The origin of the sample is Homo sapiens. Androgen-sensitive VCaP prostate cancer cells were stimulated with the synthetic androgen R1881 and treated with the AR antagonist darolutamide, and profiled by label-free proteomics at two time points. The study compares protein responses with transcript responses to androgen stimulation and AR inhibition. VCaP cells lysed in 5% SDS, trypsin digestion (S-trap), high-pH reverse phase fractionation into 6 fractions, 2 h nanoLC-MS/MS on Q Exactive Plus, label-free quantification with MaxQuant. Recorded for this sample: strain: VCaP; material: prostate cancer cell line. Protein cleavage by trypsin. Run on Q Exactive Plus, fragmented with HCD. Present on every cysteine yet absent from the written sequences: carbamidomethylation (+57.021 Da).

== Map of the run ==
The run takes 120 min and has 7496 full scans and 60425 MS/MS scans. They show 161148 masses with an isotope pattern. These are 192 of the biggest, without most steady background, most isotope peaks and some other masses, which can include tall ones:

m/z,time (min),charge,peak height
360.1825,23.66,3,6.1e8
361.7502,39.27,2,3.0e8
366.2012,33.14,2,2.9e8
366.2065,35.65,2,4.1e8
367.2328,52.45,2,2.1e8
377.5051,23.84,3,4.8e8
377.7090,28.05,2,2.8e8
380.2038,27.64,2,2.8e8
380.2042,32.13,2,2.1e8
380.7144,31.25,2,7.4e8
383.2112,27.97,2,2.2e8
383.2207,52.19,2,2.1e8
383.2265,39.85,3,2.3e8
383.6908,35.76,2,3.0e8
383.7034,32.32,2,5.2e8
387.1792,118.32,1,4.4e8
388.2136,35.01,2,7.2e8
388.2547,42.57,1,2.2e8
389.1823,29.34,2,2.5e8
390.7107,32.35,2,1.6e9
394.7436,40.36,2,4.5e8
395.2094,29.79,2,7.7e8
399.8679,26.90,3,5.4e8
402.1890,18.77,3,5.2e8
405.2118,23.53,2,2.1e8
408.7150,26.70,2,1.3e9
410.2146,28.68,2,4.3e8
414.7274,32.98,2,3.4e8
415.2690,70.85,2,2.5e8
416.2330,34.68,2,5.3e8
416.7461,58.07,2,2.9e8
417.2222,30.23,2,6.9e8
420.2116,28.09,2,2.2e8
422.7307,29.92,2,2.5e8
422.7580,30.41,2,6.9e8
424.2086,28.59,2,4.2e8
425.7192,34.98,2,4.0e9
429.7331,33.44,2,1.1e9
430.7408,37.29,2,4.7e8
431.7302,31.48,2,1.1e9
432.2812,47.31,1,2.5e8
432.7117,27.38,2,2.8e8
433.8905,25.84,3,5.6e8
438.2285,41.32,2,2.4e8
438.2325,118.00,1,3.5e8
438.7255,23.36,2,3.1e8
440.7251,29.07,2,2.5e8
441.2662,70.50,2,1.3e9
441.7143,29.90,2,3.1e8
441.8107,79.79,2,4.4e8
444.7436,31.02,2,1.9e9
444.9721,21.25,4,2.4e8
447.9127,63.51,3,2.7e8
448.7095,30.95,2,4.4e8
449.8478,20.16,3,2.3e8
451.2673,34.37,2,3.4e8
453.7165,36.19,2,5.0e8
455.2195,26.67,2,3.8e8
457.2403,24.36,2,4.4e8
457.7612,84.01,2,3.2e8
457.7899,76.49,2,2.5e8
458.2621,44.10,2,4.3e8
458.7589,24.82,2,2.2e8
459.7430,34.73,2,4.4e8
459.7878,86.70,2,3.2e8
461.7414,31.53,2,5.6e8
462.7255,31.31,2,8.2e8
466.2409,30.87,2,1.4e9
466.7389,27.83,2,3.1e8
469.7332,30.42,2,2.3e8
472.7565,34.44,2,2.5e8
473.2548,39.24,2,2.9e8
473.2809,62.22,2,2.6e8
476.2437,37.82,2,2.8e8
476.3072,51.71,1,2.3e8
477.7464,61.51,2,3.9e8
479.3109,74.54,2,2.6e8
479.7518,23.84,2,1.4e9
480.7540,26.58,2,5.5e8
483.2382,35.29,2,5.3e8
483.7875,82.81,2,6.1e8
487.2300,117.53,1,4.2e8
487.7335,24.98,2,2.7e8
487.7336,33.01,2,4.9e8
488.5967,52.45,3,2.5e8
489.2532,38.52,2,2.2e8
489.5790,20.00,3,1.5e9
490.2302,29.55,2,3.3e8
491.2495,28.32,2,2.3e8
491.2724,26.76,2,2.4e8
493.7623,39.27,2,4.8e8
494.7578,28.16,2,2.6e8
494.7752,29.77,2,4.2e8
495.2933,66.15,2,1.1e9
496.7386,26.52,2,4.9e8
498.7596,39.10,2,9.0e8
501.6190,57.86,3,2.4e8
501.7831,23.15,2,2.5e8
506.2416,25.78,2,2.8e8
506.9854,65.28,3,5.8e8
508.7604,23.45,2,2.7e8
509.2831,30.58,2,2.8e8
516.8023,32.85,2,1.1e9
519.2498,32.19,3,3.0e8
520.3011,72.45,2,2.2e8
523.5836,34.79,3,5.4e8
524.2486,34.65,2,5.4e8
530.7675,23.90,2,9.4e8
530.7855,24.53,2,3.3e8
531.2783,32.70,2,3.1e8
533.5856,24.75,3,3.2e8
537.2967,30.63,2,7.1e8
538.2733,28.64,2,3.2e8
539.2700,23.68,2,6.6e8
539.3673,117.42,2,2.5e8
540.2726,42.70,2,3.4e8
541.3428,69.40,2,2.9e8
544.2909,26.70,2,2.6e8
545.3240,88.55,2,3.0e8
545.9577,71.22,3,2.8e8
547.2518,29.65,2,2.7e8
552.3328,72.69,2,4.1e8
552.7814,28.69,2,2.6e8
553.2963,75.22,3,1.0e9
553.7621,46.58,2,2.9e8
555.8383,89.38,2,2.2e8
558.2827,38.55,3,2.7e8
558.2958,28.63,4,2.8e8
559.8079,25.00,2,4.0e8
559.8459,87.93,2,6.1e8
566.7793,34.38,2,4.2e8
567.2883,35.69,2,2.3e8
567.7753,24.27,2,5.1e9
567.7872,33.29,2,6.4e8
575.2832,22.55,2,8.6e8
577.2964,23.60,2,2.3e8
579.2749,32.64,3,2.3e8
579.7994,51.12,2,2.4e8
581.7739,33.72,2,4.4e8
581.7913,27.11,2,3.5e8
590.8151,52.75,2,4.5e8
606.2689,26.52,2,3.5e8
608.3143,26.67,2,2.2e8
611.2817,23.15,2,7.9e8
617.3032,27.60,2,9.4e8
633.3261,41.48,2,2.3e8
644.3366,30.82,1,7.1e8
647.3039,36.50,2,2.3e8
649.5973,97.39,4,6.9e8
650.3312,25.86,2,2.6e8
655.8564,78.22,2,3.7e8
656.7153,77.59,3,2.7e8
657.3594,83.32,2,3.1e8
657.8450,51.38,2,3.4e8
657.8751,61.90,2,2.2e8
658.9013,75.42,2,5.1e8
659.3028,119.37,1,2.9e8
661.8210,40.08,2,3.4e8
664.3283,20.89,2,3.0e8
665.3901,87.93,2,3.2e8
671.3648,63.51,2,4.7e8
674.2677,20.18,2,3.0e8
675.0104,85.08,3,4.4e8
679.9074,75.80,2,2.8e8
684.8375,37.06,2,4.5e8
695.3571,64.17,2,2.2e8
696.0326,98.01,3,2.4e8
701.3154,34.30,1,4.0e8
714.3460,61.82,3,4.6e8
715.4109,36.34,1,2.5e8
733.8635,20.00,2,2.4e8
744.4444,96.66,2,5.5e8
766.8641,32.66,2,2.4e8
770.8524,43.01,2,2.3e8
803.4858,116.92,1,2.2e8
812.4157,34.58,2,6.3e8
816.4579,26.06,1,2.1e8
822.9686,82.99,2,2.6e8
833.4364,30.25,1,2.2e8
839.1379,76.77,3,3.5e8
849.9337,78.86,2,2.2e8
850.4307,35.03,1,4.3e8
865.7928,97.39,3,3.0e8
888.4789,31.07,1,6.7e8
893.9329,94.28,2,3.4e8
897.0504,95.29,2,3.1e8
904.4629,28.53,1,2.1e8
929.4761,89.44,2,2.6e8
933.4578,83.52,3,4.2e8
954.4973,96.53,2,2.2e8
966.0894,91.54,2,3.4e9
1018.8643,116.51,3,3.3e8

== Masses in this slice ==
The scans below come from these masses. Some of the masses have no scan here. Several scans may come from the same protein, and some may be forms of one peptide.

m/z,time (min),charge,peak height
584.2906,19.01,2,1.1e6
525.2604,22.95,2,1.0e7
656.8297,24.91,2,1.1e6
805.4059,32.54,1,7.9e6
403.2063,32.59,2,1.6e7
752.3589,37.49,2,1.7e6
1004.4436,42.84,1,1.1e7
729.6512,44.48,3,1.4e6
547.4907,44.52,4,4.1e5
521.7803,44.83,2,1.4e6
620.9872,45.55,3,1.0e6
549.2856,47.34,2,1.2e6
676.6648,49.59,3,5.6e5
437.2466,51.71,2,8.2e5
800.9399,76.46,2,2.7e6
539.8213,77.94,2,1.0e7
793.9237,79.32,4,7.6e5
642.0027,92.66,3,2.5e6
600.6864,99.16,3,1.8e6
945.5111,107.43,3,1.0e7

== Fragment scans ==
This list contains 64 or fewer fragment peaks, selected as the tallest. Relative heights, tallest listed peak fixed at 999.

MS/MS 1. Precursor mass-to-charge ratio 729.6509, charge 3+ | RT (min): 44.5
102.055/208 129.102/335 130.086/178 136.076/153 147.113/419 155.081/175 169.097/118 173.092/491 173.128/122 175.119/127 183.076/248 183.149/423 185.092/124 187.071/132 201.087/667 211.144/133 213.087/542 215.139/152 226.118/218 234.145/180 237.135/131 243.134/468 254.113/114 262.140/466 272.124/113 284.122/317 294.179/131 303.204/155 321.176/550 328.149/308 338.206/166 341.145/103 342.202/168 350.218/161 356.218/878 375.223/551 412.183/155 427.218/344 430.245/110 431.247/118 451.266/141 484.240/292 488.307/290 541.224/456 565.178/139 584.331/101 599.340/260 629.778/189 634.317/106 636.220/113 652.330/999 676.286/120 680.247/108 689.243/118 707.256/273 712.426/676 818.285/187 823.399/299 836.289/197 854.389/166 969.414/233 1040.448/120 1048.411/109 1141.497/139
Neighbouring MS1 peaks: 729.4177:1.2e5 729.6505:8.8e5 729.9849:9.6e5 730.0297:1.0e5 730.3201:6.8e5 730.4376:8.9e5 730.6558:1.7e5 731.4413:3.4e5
Peptide: EAAPDAGAEPITADSDPAYSSK with an aluminium ion in place of three protons (+23.958 Da) (unlocalised), fairly confident
From: Cell cycle and apoptosis regulator protein 2 (CCAR2, Q8N163)
Identified fragments:
| m/z | ion |
|---|---|
| 102.06 | a1 |
| 129.10 | y1-H2O |
| 130.09 | y1-NH3 |
| 136.08 | Imm-Y |
| 147.11 | y1 |
| 173.09 | a2 |
| 183.08 | b2-H2O |
| 201.09 | b2 |
| 234.15 | y2 |
| 254.11 | b3-H2O |
| 272.12 | b3 |
| 284.12 | int(DPA) |
| 321.18 | y3 |
| 484.24 | y4 |
| 565.18 | int(PD(+23.96)AGAE) |
| 634.32 | y6-H2O |
| 636.22 | b7 |
| 652.33 | y6 |
| 689.24 | b8-H2O |
| 707.26 | b8 |
| 818.29 | b9-H2O |
| 854.39 | y8 |
| 969.41 | y9 |
| 1040.45 | y10 |
| 1141.50 | y11 |

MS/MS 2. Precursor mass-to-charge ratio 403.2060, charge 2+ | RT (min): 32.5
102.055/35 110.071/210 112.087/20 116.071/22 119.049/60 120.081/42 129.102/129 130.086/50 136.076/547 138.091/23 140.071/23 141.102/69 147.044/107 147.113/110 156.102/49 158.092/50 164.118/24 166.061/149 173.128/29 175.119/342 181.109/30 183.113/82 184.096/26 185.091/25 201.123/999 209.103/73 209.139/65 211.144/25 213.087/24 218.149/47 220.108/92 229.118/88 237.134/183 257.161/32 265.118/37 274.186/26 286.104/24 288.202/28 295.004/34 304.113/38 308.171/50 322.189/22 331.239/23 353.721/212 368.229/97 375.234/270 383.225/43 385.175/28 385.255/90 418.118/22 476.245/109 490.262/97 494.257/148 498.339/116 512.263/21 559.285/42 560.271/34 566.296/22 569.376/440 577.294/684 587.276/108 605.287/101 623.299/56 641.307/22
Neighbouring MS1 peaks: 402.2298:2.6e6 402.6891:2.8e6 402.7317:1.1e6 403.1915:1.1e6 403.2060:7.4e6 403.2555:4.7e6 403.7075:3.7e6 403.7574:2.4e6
Peptide: DLSDTVR, confident
From: N-alpha-acetyltransferase 15, NatA auxiliary subunit (NAA15, Q9BXJ9) (or a close relative)
Identified fragments:
| m/z | ion |
|---|---|
| 112.09 | Imm-R-NH3 |
| 158.09 | y1-NH3 |
| 175.12 | y1 |
| 201.12 | a2 |
| 229.12 | b2 |
| 257.16 | y2-NH3 |
| 274.19 | y2 |
| 286.10 | int(SDT-H2O) |
| 304.11 | int(SDT) |
| 375.23 | y3 |
| 490.26 | y4 |
| 559.29 | y5-H2O |
| 560.27 | y5-NH3 |
| 577.29 | y5 |
Further peaks fit a co-eluting peptide: VHAIPLR, charge 2, m/z 403.26; its peaks: b2 237.13, y2 288.20, b3 308.17, y3 385.26, y4 498.34, y5 569.38

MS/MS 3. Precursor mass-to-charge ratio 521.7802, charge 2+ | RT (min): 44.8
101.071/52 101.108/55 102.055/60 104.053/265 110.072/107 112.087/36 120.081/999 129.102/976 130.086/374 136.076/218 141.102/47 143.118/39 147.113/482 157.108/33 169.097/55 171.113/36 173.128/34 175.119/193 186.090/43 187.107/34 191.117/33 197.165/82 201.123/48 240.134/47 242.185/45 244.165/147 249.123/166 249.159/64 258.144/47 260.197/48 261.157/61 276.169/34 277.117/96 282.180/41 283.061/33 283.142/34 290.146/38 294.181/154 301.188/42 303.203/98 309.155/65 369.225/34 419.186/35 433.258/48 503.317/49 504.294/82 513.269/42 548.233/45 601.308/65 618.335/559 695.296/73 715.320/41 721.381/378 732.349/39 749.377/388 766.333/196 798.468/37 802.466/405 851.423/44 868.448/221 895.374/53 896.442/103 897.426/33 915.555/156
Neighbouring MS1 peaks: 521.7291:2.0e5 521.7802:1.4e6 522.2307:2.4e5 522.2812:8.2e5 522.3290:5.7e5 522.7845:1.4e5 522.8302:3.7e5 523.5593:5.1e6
Peptide: RIYANMFK, confident
From: Peptidyl-prolyl cis-trans isomerase FKBP5 (FKBP5, Q13451)
Identified fragments:
| m/z | ion |
|---|---|
| 101.11 | Imm-K |
| 104.05 | Imm-M |
| 112.09 | Imm-R-NH3 |
| 120.08 | Imm-F |
| 129.10 | y1-H2O |
| 130.09 | y1-NH3 |
| 136.08 | Imm-Y |
| 147.11 | y1 |
| 276.17 | y2-H2O |
| 294.18 | y2 |
| 433.26 | b3 |
| 504.29 | b4 |
| 513.27 | prec-NH3^2 |
| 601.31 | b5-NH3 |
| 618.34 | b5 |
| 721.38 | a6 |
| 732.35 | b6-NH3 |
| 749.38 | b6 |
| 868.45 | a7 |
| 896.44 | b7 |

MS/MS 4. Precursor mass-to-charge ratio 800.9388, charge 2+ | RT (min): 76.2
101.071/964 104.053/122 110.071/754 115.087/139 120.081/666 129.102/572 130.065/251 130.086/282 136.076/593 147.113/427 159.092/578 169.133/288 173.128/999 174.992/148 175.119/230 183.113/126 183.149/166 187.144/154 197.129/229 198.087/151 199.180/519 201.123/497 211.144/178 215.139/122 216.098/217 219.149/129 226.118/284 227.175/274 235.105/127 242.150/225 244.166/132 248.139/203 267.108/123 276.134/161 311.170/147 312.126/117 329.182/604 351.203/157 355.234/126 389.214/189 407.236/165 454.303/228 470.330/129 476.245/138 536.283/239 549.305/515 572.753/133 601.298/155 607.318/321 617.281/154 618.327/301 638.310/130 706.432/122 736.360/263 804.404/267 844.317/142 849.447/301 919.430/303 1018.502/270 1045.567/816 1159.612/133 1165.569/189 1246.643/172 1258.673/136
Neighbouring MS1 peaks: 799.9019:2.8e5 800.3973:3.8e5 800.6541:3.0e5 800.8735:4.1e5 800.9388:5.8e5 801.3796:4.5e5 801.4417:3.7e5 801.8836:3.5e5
Peptide: LLQSNPVLEAFGNAK, confident
From: Unconventional myosin-Ic (MYO1C, O00159) (or a close relative)
Identified fragments:
| m/z | ion |
|---|---|
| 101.07 | Imm-Q |
| 120.08 | Imm-F |
| 129.10 | y1-H2O |
| 130.09 | y1-NH3 |
| 147.11 | y1 |
| 199.18 | a2 |
| 201.12 | y2-NH3 |
| 227.18 | b2 |
| 276.13 | int(AFG) |
| 311.17 | int(NPV) |
| 329.18 | int(LQS) |
| 355.23 | b3 |
| 389.21 | y4 |
| 536.28 | y5 |
| 607.32 | y6 |
| 736.36 | y7 |
| 849.45 | y8 |
| 1045.57 | y10 |
| 1159.61 | y11 |
| 1246.64 | y12 |

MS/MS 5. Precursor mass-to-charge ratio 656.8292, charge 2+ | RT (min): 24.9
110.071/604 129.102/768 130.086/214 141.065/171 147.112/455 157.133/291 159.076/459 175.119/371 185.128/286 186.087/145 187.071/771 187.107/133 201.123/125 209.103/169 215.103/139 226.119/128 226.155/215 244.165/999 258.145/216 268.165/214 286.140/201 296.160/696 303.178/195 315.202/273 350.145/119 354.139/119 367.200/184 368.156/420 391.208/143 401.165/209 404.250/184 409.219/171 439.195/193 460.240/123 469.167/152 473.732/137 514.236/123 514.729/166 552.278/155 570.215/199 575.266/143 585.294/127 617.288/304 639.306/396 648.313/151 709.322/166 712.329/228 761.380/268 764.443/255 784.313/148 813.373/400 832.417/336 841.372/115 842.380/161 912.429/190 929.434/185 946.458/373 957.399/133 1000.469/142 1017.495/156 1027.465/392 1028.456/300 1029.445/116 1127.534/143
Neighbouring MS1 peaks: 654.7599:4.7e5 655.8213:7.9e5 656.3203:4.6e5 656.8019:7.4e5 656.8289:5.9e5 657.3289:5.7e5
Peptide: (-17.03)-QALANANQDKEK, confident
From: Bridge-like lipid transfer protein family member 3A (BLTP3A, Q6BDS2)
Identified fragments:
| m/z | ion |
|---|---|
| 129.10 | y1-H2O |
| 130.09 | y1-NH3 |
| 147.11 | y1 |
| 258.15 | y2-H2O |
| 268.17 | a3 |
| 296.16 | b3 |
| 367.20 | b4 |
| 404.25 | y3 |
| 473.73 | y8^2 |
| 552.28 | b6 |
| 575.27 | b11-NH3^2 |
| 648.31 | prec-NH3^2 |
| 761.38 | y6 |
| 832.42 | y7 |
| 929.43 | y8-NH3 |
| 946.46 | y8 |
| 1000.47 | y9-NH3 |
| 1017.50 | y9 |

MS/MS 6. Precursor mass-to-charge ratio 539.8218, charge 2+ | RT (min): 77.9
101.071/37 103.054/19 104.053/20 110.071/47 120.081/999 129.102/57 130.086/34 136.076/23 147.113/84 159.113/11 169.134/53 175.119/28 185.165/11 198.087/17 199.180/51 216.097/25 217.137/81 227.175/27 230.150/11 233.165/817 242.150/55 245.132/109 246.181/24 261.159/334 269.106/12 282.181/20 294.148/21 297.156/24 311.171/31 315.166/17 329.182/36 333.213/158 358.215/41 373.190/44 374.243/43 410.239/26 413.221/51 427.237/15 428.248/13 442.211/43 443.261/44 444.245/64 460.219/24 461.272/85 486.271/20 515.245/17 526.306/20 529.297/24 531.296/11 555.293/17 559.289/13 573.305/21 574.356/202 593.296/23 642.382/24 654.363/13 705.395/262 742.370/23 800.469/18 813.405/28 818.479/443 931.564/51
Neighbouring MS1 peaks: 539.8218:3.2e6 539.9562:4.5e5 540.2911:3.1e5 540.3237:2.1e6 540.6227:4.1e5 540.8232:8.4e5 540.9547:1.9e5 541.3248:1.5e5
Peptide: FLLMLQSVK, confident
From: N-alpha-acetyltransferase 15, NatA auxiliary subunit (NAA15, Q9BXJ9) (or a close relative)
Identified fragments:
| m/z | ion |
|---|---|
| 101.07 | Imm-Q |
| 104.05 | Imm-M |
| 120.08 | Imm-F |
| 129.10 | y1-H2O |
| 130.09 | y1-NH3 |
| 147.11 | y1 |
| 198.09 | int(QS-H2O) |
| 199.18 | int(LL-CO) |
| 216.10 | int(QS) |
| 217.14 | int(LM-CO) |
| 227.18 | int(LL) |
| 233.17 | a2 |
| 242.15 | int(LQ) |
| 245.13 | int(LM) |
| 246.18 | y2 |
| 261.16 | b2 |
| 297.16 | int(QSV-H2O) |
| 311.17 | int(LQS-H2O) |
| 315.17 | int(QSV) |
| 329.18 | int(LQS) |
| 333.21 | y3 |
| 358.22 | int(LLM) |
| 373.19 | int(MLQ) |
| 374.24 | b3 |
| 428.25 | int(LQSV) |
| 443.26 | y4-H2O |
| 444.25 | y4-NH3 |
| 460.22 | int(MLQS) |
| 461.27 | y4 |
| 486.27 | int(LMLQ) |
| 574.36 | y5 |
| 705.40 | y6 |
| 800.47 | y7-H2O |
| 818.48 | y7 |
| 931.56 | y8 |

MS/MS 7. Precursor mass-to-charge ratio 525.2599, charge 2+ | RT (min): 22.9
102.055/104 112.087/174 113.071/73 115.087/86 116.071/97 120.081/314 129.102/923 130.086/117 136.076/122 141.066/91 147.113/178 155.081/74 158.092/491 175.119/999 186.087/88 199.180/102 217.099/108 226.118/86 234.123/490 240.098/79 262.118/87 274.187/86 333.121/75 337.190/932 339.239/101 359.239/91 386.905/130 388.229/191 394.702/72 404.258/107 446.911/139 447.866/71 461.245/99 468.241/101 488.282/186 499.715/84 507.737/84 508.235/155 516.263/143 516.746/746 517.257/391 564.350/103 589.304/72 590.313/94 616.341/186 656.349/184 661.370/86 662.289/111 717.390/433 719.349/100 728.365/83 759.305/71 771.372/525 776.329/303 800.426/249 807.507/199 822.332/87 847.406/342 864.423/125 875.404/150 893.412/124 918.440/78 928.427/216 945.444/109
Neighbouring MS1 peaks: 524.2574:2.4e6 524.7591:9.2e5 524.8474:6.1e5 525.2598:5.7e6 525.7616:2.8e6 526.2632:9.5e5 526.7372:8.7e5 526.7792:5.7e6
Peptide: NAM(+15.99)TQEAIR, fairly confident
From: Transcription elongation factor A protein 3 (TCEA3, O75764)
Identified fragments:
| m/z | ion |
|---|---|
| 102.06 | Imm-E |
| 112.09 | Imm-R-NH3 |
| 158.09 | a2 |
| 175.12 | y1 |
| 186.09 | b2 |
| 333.12 | b3 |
| 359.24 | y3 |
| 488.28 | y4 |
| 516.75 | prec-NH3^2 |
| 616.34 | y5 |
| 717.39 | y6 |
| 800.43 | y7-CH4SO |
| 864.42 | y7 |
| 918.44 | y8-NH3 |
Further peaks fit a co-eluting peptide: NFDRENVR, charge 2, m/z 525.26; its peaks: b2 262.12, y2 274.19, y3 388.23, b5 662.29, b6 776.33, b7 875.40

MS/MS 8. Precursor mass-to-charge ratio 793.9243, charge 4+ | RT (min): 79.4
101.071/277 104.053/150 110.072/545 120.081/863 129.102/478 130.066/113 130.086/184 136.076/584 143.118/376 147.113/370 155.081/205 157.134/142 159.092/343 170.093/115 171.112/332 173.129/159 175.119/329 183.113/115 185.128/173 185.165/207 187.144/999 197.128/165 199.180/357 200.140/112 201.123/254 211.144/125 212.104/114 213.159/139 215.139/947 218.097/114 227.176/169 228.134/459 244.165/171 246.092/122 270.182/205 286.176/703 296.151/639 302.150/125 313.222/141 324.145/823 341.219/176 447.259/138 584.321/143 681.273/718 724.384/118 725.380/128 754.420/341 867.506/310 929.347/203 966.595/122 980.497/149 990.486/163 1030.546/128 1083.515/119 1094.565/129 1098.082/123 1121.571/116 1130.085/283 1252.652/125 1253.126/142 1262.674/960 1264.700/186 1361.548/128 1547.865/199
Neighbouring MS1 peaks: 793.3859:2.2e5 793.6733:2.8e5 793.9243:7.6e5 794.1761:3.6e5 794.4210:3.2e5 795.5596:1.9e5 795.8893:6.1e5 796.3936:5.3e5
Peptide: TLAVGLINMAEVM(+15.99)QHPNEGALVLGLHSNVK isolated at M+1, leaning; TLAVGLIN(+0.98)MAEVM(+15.99)QHPNEGALVLGLHSNVK, doubtful
The 1 Da shift has two readings: isotope or deamidation.
From: Phosphofurin acidic cluster sorting protein 1 (PACS1, Q6VY07)
Identified fragments (top candidate):
| m/z | ion |
|---|---|
| 101.07 | Imm-Q |
| 104.05 | Imm-M |
| 110.07 | Imm-H |
| 129.10 | y1-H2O |
| 130.09 | y1-NH3 |
| 147.11 | y1 |
| 187.14 | a2 |
| 197.13 | b2-H2O |
| 215.14 | b2 |
| 228.13 | int(AVG) |
| 270.18 | int(VGL) |
| 286.18 | b3 |
| 341.22 | int(LIN) |
| 447.26 | y4 |
| 584.32 | y5 |
| 754.42 | y7 |
| 867.51 | y8 |
| 980.50 | y18^2 |
| 1094.57 | y20^2 |
| 1098.08 | y21-CH4SO^2 |
| 1121.57 | y21-NH3^2 |
| 1130.09 | y21^2 |
| 1547.87 | y15 |

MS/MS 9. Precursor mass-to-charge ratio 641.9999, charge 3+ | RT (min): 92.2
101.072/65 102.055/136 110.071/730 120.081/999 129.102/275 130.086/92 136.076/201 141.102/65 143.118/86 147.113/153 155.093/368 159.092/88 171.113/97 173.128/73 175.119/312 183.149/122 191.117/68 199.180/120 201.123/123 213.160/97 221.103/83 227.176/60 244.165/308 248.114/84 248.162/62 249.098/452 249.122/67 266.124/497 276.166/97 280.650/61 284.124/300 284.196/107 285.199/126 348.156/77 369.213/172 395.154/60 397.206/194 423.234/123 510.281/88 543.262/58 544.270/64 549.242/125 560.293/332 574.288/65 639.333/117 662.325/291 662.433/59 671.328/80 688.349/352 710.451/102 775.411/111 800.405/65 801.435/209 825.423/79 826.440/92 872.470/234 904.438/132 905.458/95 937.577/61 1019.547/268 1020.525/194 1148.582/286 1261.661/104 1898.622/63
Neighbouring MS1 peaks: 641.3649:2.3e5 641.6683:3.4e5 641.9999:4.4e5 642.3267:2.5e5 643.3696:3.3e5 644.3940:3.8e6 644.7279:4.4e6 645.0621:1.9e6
Peptide: unidentified

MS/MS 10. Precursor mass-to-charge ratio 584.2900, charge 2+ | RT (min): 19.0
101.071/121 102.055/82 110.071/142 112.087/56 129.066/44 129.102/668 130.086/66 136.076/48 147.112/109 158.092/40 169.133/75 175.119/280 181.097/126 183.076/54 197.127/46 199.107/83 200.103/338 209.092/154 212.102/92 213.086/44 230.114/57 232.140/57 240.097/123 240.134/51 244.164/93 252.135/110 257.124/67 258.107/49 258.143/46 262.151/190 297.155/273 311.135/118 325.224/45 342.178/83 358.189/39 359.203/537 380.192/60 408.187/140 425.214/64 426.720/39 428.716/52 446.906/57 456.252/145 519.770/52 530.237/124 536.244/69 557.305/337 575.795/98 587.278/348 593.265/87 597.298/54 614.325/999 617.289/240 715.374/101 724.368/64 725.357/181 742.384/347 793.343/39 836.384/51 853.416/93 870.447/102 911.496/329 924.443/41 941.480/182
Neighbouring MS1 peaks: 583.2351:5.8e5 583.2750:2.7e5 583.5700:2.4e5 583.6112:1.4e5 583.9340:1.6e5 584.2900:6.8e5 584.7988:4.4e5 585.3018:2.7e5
Peptide: EPAQQGPTPSR, confident
From: Rho guanine nucleotide exchange factor 11 (ARHGEF11, O15085)
Identified fragments:
| m/z | ion |
|---|---|
| 101.07 | Imm-Q |
| 102.06 | a1 |
| 112.09 | Imm-R-NH3 |
| 158.09 | y1-NH3 |
| 175.12 | y1 |
| 199.11 | a2 |
| 200.10 | int(AQ) |
| 209.09 | b2-H2O |
| 257.12 | int(QQ) |
| 262.15 | y2 |
| 297.16 | int(PAQ) |
| 342.18 | y3-NH3 |
| 359.20 | y3 |
| 408.19 | b4-H2O |
| 425.21 | int(PAQQ) |
| 426.72 | y8-H2O^2 |
| 519.77 | y10^2 |
| 536.24 | b5-H2O |
| 557.31 | y5 |
| 593.27 | b6-H2O |
| 597.30 | y6-NH3 |
| 614.33 | y6 |
| 724.37 | y7-H2O |
| 725.36 | y7-NH3 |
| 742.38 | y7 |
| 853.42 | y8-NH3 |
| 870.45 | y8 |
| 941.48 | y9 |

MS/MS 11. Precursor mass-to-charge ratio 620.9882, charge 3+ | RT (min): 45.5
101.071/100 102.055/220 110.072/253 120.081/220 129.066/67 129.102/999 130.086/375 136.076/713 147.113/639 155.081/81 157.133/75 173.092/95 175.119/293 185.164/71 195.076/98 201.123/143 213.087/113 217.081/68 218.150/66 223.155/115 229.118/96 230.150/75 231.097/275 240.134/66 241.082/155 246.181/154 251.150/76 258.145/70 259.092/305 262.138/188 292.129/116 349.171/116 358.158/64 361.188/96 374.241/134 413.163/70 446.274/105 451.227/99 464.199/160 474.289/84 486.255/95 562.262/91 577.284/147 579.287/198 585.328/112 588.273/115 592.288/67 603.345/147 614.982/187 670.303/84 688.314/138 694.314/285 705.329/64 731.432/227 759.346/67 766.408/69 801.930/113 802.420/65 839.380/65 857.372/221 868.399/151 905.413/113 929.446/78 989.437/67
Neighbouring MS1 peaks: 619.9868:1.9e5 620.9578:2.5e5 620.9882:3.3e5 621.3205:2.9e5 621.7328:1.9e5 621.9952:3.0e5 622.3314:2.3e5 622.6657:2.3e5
Peptide: EEATKEEEAIKEEVVK, confident
From: Cell cycle and apoptosis regulator protein 2 (CCAR2, Q8N163)
Identified fragments:
| m/z | ion |
|---|---|
| 102.06 | a1 |
| 129.10 | y1-H2O |
| 130.09 | y1-NH3 |
| 147.11 | y1 |
| 231.10 | a2 |
| 241.08 | b2-H2O |
| 246.18 | y2 |
| 259.09 | b2 |
| 358.16 | int(EEV) |
| 413.16 | b4-H2O |
| 474.29 | y4 |
| 486.26 | int(KEEV) |
| 585.33 | y5-H2O |
| 614.98 | prec-H2O^3 |
| 670.30 | b6-H2O |
| 688.31 | b6 |
| 731.43 | y6 |
| 766.41 | y13^2 |
| 801.93 | y14^2 |

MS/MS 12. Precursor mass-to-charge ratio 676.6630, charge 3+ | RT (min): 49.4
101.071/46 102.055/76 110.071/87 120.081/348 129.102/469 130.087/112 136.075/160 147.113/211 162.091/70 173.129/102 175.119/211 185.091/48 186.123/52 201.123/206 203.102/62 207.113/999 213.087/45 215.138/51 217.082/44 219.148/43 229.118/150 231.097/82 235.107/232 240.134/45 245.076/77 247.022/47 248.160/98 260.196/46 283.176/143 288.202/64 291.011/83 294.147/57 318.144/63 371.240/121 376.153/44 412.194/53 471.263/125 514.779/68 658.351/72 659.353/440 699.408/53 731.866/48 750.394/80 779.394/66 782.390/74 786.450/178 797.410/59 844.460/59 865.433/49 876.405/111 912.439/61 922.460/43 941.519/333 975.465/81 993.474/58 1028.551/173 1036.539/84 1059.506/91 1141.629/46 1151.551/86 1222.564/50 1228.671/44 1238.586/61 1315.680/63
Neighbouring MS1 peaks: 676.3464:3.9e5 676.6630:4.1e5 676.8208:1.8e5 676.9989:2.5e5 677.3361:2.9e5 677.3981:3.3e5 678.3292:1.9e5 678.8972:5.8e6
Peptide: SFTETM(+15.99)SSLSPGKPWQTK, confident
From: MYG1 exonuclease (MYG1, Q9HB07)
Identified fragments:
| m/z | ion |
|---|---|
| 101.07 | Imm-Q |
| 102.06 | Imm-E |
| 120.08 | Imm-F |
| 129.10 | y1-H2O |
| 130.09 | y1-NH3 |
| 147.11 | y1 |
| 173.13 | int(SL-CO) |
| 185.09 | int(SP) |
| 186.12 | int(GK) |
| 201.12 | int(SL) |
| 203.10 | int(TE-CO) |
| 207.11 | a2 |
| 213.09 | int(TE-H2O) |
| 231.10 | int(TE) |
| 235.11 | b2 |
| 248.16 | y2 |
| 283.18 | int(PGK) |
| 318.14 | b3-H2O |
| 471.26 | y8^2 |
| 514.78 | y9^2 |
| 658.35 | y12^2 |
| 659.35 | y5 |
| 731.87 | y13^2 |
| 750.39 | y14-CH4SO^2 |
| 782.39 | y14^2 |
| 844.46 | y7 |
| 941.52 | y8 |
| 1028.55 | y9 |
| 1141.63 | y10 |
| 1228.67 | y11 |

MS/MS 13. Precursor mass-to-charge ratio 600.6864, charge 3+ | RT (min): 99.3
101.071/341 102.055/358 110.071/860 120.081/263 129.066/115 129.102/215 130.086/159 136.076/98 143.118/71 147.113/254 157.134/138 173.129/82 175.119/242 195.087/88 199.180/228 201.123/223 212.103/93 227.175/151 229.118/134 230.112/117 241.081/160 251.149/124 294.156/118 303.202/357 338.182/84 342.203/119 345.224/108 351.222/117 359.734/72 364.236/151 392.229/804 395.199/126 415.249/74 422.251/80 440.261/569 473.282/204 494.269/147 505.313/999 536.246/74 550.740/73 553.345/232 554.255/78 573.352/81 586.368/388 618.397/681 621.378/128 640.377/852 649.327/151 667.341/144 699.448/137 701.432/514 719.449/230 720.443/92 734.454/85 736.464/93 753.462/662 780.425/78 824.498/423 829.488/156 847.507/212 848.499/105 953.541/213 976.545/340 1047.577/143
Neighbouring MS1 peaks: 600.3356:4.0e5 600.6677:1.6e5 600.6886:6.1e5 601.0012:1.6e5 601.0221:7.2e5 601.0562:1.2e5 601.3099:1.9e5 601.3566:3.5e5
Peptide: no reliable match

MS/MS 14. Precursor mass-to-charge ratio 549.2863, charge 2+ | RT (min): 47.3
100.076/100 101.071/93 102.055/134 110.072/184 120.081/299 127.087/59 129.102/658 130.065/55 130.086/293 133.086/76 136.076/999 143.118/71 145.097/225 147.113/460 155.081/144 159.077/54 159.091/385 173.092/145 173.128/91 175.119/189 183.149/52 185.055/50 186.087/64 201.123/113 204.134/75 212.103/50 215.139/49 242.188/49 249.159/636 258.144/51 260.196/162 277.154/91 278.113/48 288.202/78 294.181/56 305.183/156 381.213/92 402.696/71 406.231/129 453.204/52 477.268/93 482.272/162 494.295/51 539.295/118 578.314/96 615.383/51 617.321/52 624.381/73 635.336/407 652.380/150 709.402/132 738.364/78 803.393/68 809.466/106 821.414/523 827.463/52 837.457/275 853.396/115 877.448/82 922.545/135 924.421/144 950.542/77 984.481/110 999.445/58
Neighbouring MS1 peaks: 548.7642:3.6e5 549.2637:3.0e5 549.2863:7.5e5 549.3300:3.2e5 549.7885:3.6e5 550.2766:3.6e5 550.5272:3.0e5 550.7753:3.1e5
Peptide: IYWGTATTGK, confident
From: Tyrosine--tRNA ligase, cytoplasmic (YARS1, P54577)
Identified fragments:
| m/z | ion |
|---|---|
| 129.10 | y1-H2O |
| 130.09 | y1-NH3 |
| 136.08 | Imm-Y |
| 145.10 | int(TA-CO) |
| 147.11 | y1 |
| 155.08 | int(TA-H2O) |
| 159.08 | int(GT) |
| 159.09 | Imm-W |
| 173.09 | int(TA) |
| 204.13 | y2 |
| 249.16 | a2 |
| 277.15 | b2 |
| 305.18 | y3 |
| 402.70 | y8-NH3^2 |
| 406.23 | y4 |
| 477.27 | y5 |
| 578.31 | y6 |
| 617.32 | y7-H2O |
| 635.34 | y7 |
| 821.41 | y8 |
| 984.48 | y9 |

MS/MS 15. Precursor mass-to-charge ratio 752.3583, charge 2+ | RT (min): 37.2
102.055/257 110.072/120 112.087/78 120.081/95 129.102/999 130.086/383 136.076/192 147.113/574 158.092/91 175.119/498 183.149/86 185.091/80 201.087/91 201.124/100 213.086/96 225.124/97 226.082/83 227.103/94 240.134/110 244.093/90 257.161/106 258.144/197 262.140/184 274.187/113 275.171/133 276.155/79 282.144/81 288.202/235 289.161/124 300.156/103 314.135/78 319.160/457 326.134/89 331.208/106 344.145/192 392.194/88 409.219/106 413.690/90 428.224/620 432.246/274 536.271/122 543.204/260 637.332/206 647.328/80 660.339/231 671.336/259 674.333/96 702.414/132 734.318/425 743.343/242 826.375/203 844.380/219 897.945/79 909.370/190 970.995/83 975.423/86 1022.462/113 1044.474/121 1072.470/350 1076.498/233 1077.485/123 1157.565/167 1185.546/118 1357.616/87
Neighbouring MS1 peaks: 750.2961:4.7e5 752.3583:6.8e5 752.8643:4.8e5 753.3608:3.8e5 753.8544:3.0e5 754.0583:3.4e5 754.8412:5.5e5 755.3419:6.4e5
Peptide: RVGN(+0.98)GEETPMIGDK, fairly confident
From: Peptidyl-prolyl cis-trans isomerase FKBP5 (FKBP5, Q13451)
Identified fragments:
| m/z | ion |
|---|---|
| 102.06 | Imm-E |
| 112.09 | Imm-R-NH3 |
| 129.10 | y1-H2O |
| 130.09 | y1-NH3 |
| 147.11 | y1 |
| 262.14 | y2 |
| 319.16 | y3 |
| 413.69 | b8-H2O^2 |
| 428.22 | b4 |
| 432.25 | y4 |
| 660.34 | y6 |
| 743.34 | b7 |
| 826.38 | b8-H2O |
| 844.38 | b8 |
| 1044.47 | a10 |
| 1072.47 | b10 |
| 1076.50 | y10 |
| 1157.57 | a11 |
| 1185.55 | b11 |
| 1357.62 | b13 |

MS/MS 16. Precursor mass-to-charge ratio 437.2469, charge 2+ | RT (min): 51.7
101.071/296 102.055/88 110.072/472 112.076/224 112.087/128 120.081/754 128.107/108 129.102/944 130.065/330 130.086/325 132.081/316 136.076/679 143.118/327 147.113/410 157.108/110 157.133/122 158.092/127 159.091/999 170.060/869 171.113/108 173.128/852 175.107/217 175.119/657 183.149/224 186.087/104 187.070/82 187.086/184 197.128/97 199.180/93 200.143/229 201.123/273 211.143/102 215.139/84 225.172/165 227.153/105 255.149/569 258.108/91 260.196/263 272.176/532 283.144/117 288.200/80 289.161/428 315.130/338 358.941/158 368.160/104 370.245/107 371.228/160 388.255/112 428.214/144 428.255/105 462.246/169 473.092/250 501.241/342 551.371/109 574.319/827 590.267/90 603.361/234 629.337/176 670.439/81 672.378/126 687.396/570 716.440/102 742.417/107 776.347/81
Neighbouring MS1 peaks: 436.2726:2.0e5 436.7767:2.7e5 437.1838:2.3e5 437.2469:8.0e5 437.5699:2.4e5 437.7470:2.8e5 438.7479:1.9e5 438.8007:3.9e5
Peptide: WLGEQLK, confident
From: Pyridoxal-dependent decarboxylase domain-containing protein 1 (PDXDC1, Q6P996) (or a close relative)
Identified fragments:
| m/z | ion |
|---|---|
| 101.07 | Imm-Q |
| 102.06 | Imm-E |
| 129.10 | y1-H2O |
| 130.09 | y1-NH3 |
| 147.11 | y1 |
| 159.09 | Imm-W |
| 260.20 | y2 |
| 272.18 | a2 |
| 315.13 | int(GEQ) |
| 370.25 | y3-H2O |
| 371.23 | y3-NH3 |
| 388.26 | y3 |
| 428.21 | int(LGEQ) |
| 574.32 | y5 |
| 687.40 | y6 |

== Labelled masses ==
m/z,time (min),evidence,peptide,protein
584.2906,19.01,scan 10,EPAQQGPTPSR,ARHGEF11
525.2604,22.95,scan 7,NAM(+15.99)TQEAIR,TCEA3
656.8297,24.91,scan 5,(-17.03)-QALANANQDKEK,BLTP3A
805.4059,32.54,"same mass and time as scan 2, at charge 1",DLSDTVR,NAA15 (or a close relative)
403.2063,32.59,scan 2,DLSDTVR,NAA15 (or a close relative)
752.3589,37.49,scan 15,RVGN(+0.98)GEETPMIGDK,FKBP5
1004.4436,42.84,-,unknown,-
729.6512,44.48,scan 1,EAAPDAGAEPITADSDPAYSSK + an aluminium ion in place of three protons (+23.958 Da) (site open),CCAR2
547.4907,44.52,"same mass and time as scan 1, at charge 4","EAAPDAGAEPITADSDPAYSSK, carrying an aluminium ion in place of three protons (+23.958 Da) at an undetermined site",CCAR2
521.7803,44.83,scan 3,RIYANMFK,FKBP5
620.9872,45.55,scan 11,EEATKEEEAIKEEVVK,CCAR2
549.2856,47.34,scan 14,IYWGTATTGK,YARS1
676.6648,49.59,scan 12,SFTETM(+15.99)SSLSPGKPWQTK,MYG1
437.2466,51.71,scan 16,WLGEQLK,PDXDC1 (or a close relative)
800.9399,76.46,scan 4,LLQSNPVLEAFGNAK,MYO1C (or a close relative)
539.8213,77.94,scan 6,FLLMLQSVK,NAA15 (or a close relative)
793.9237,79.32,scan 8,TLAVGLINMAEVM(+15.99)QHPNEGALVLGLHSNVK isolated at M+1 (uncertain),PACS1
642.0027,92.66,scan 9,unknown,-
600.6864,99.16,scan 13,unknown,-
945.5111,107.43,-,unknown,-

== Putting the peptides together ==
- Scans 1 and 11: 2 peptides of Cell cycle and apoptosis regulator protein 2 (CCAR2, Q8N163). These scans cover residues 288-309 and 581-596 of its 923 residues.
- Scans 2 and 6: 2 peptides of N-alpha-acetyltransferase 15, NatA auxiliary subunit (NAA15, Q9BXJ9). These scans cover residues 688-696 and 725-731 of its 866 residues. Each could also come from a close relative.
- Scans 3 and 15: 2 peptides of Peptidyl-prolyl cis-trans isomerase FKBP5 (FKBP5, Q13451). These scans cover residues 39-52 and 407-414 of its 457 residues.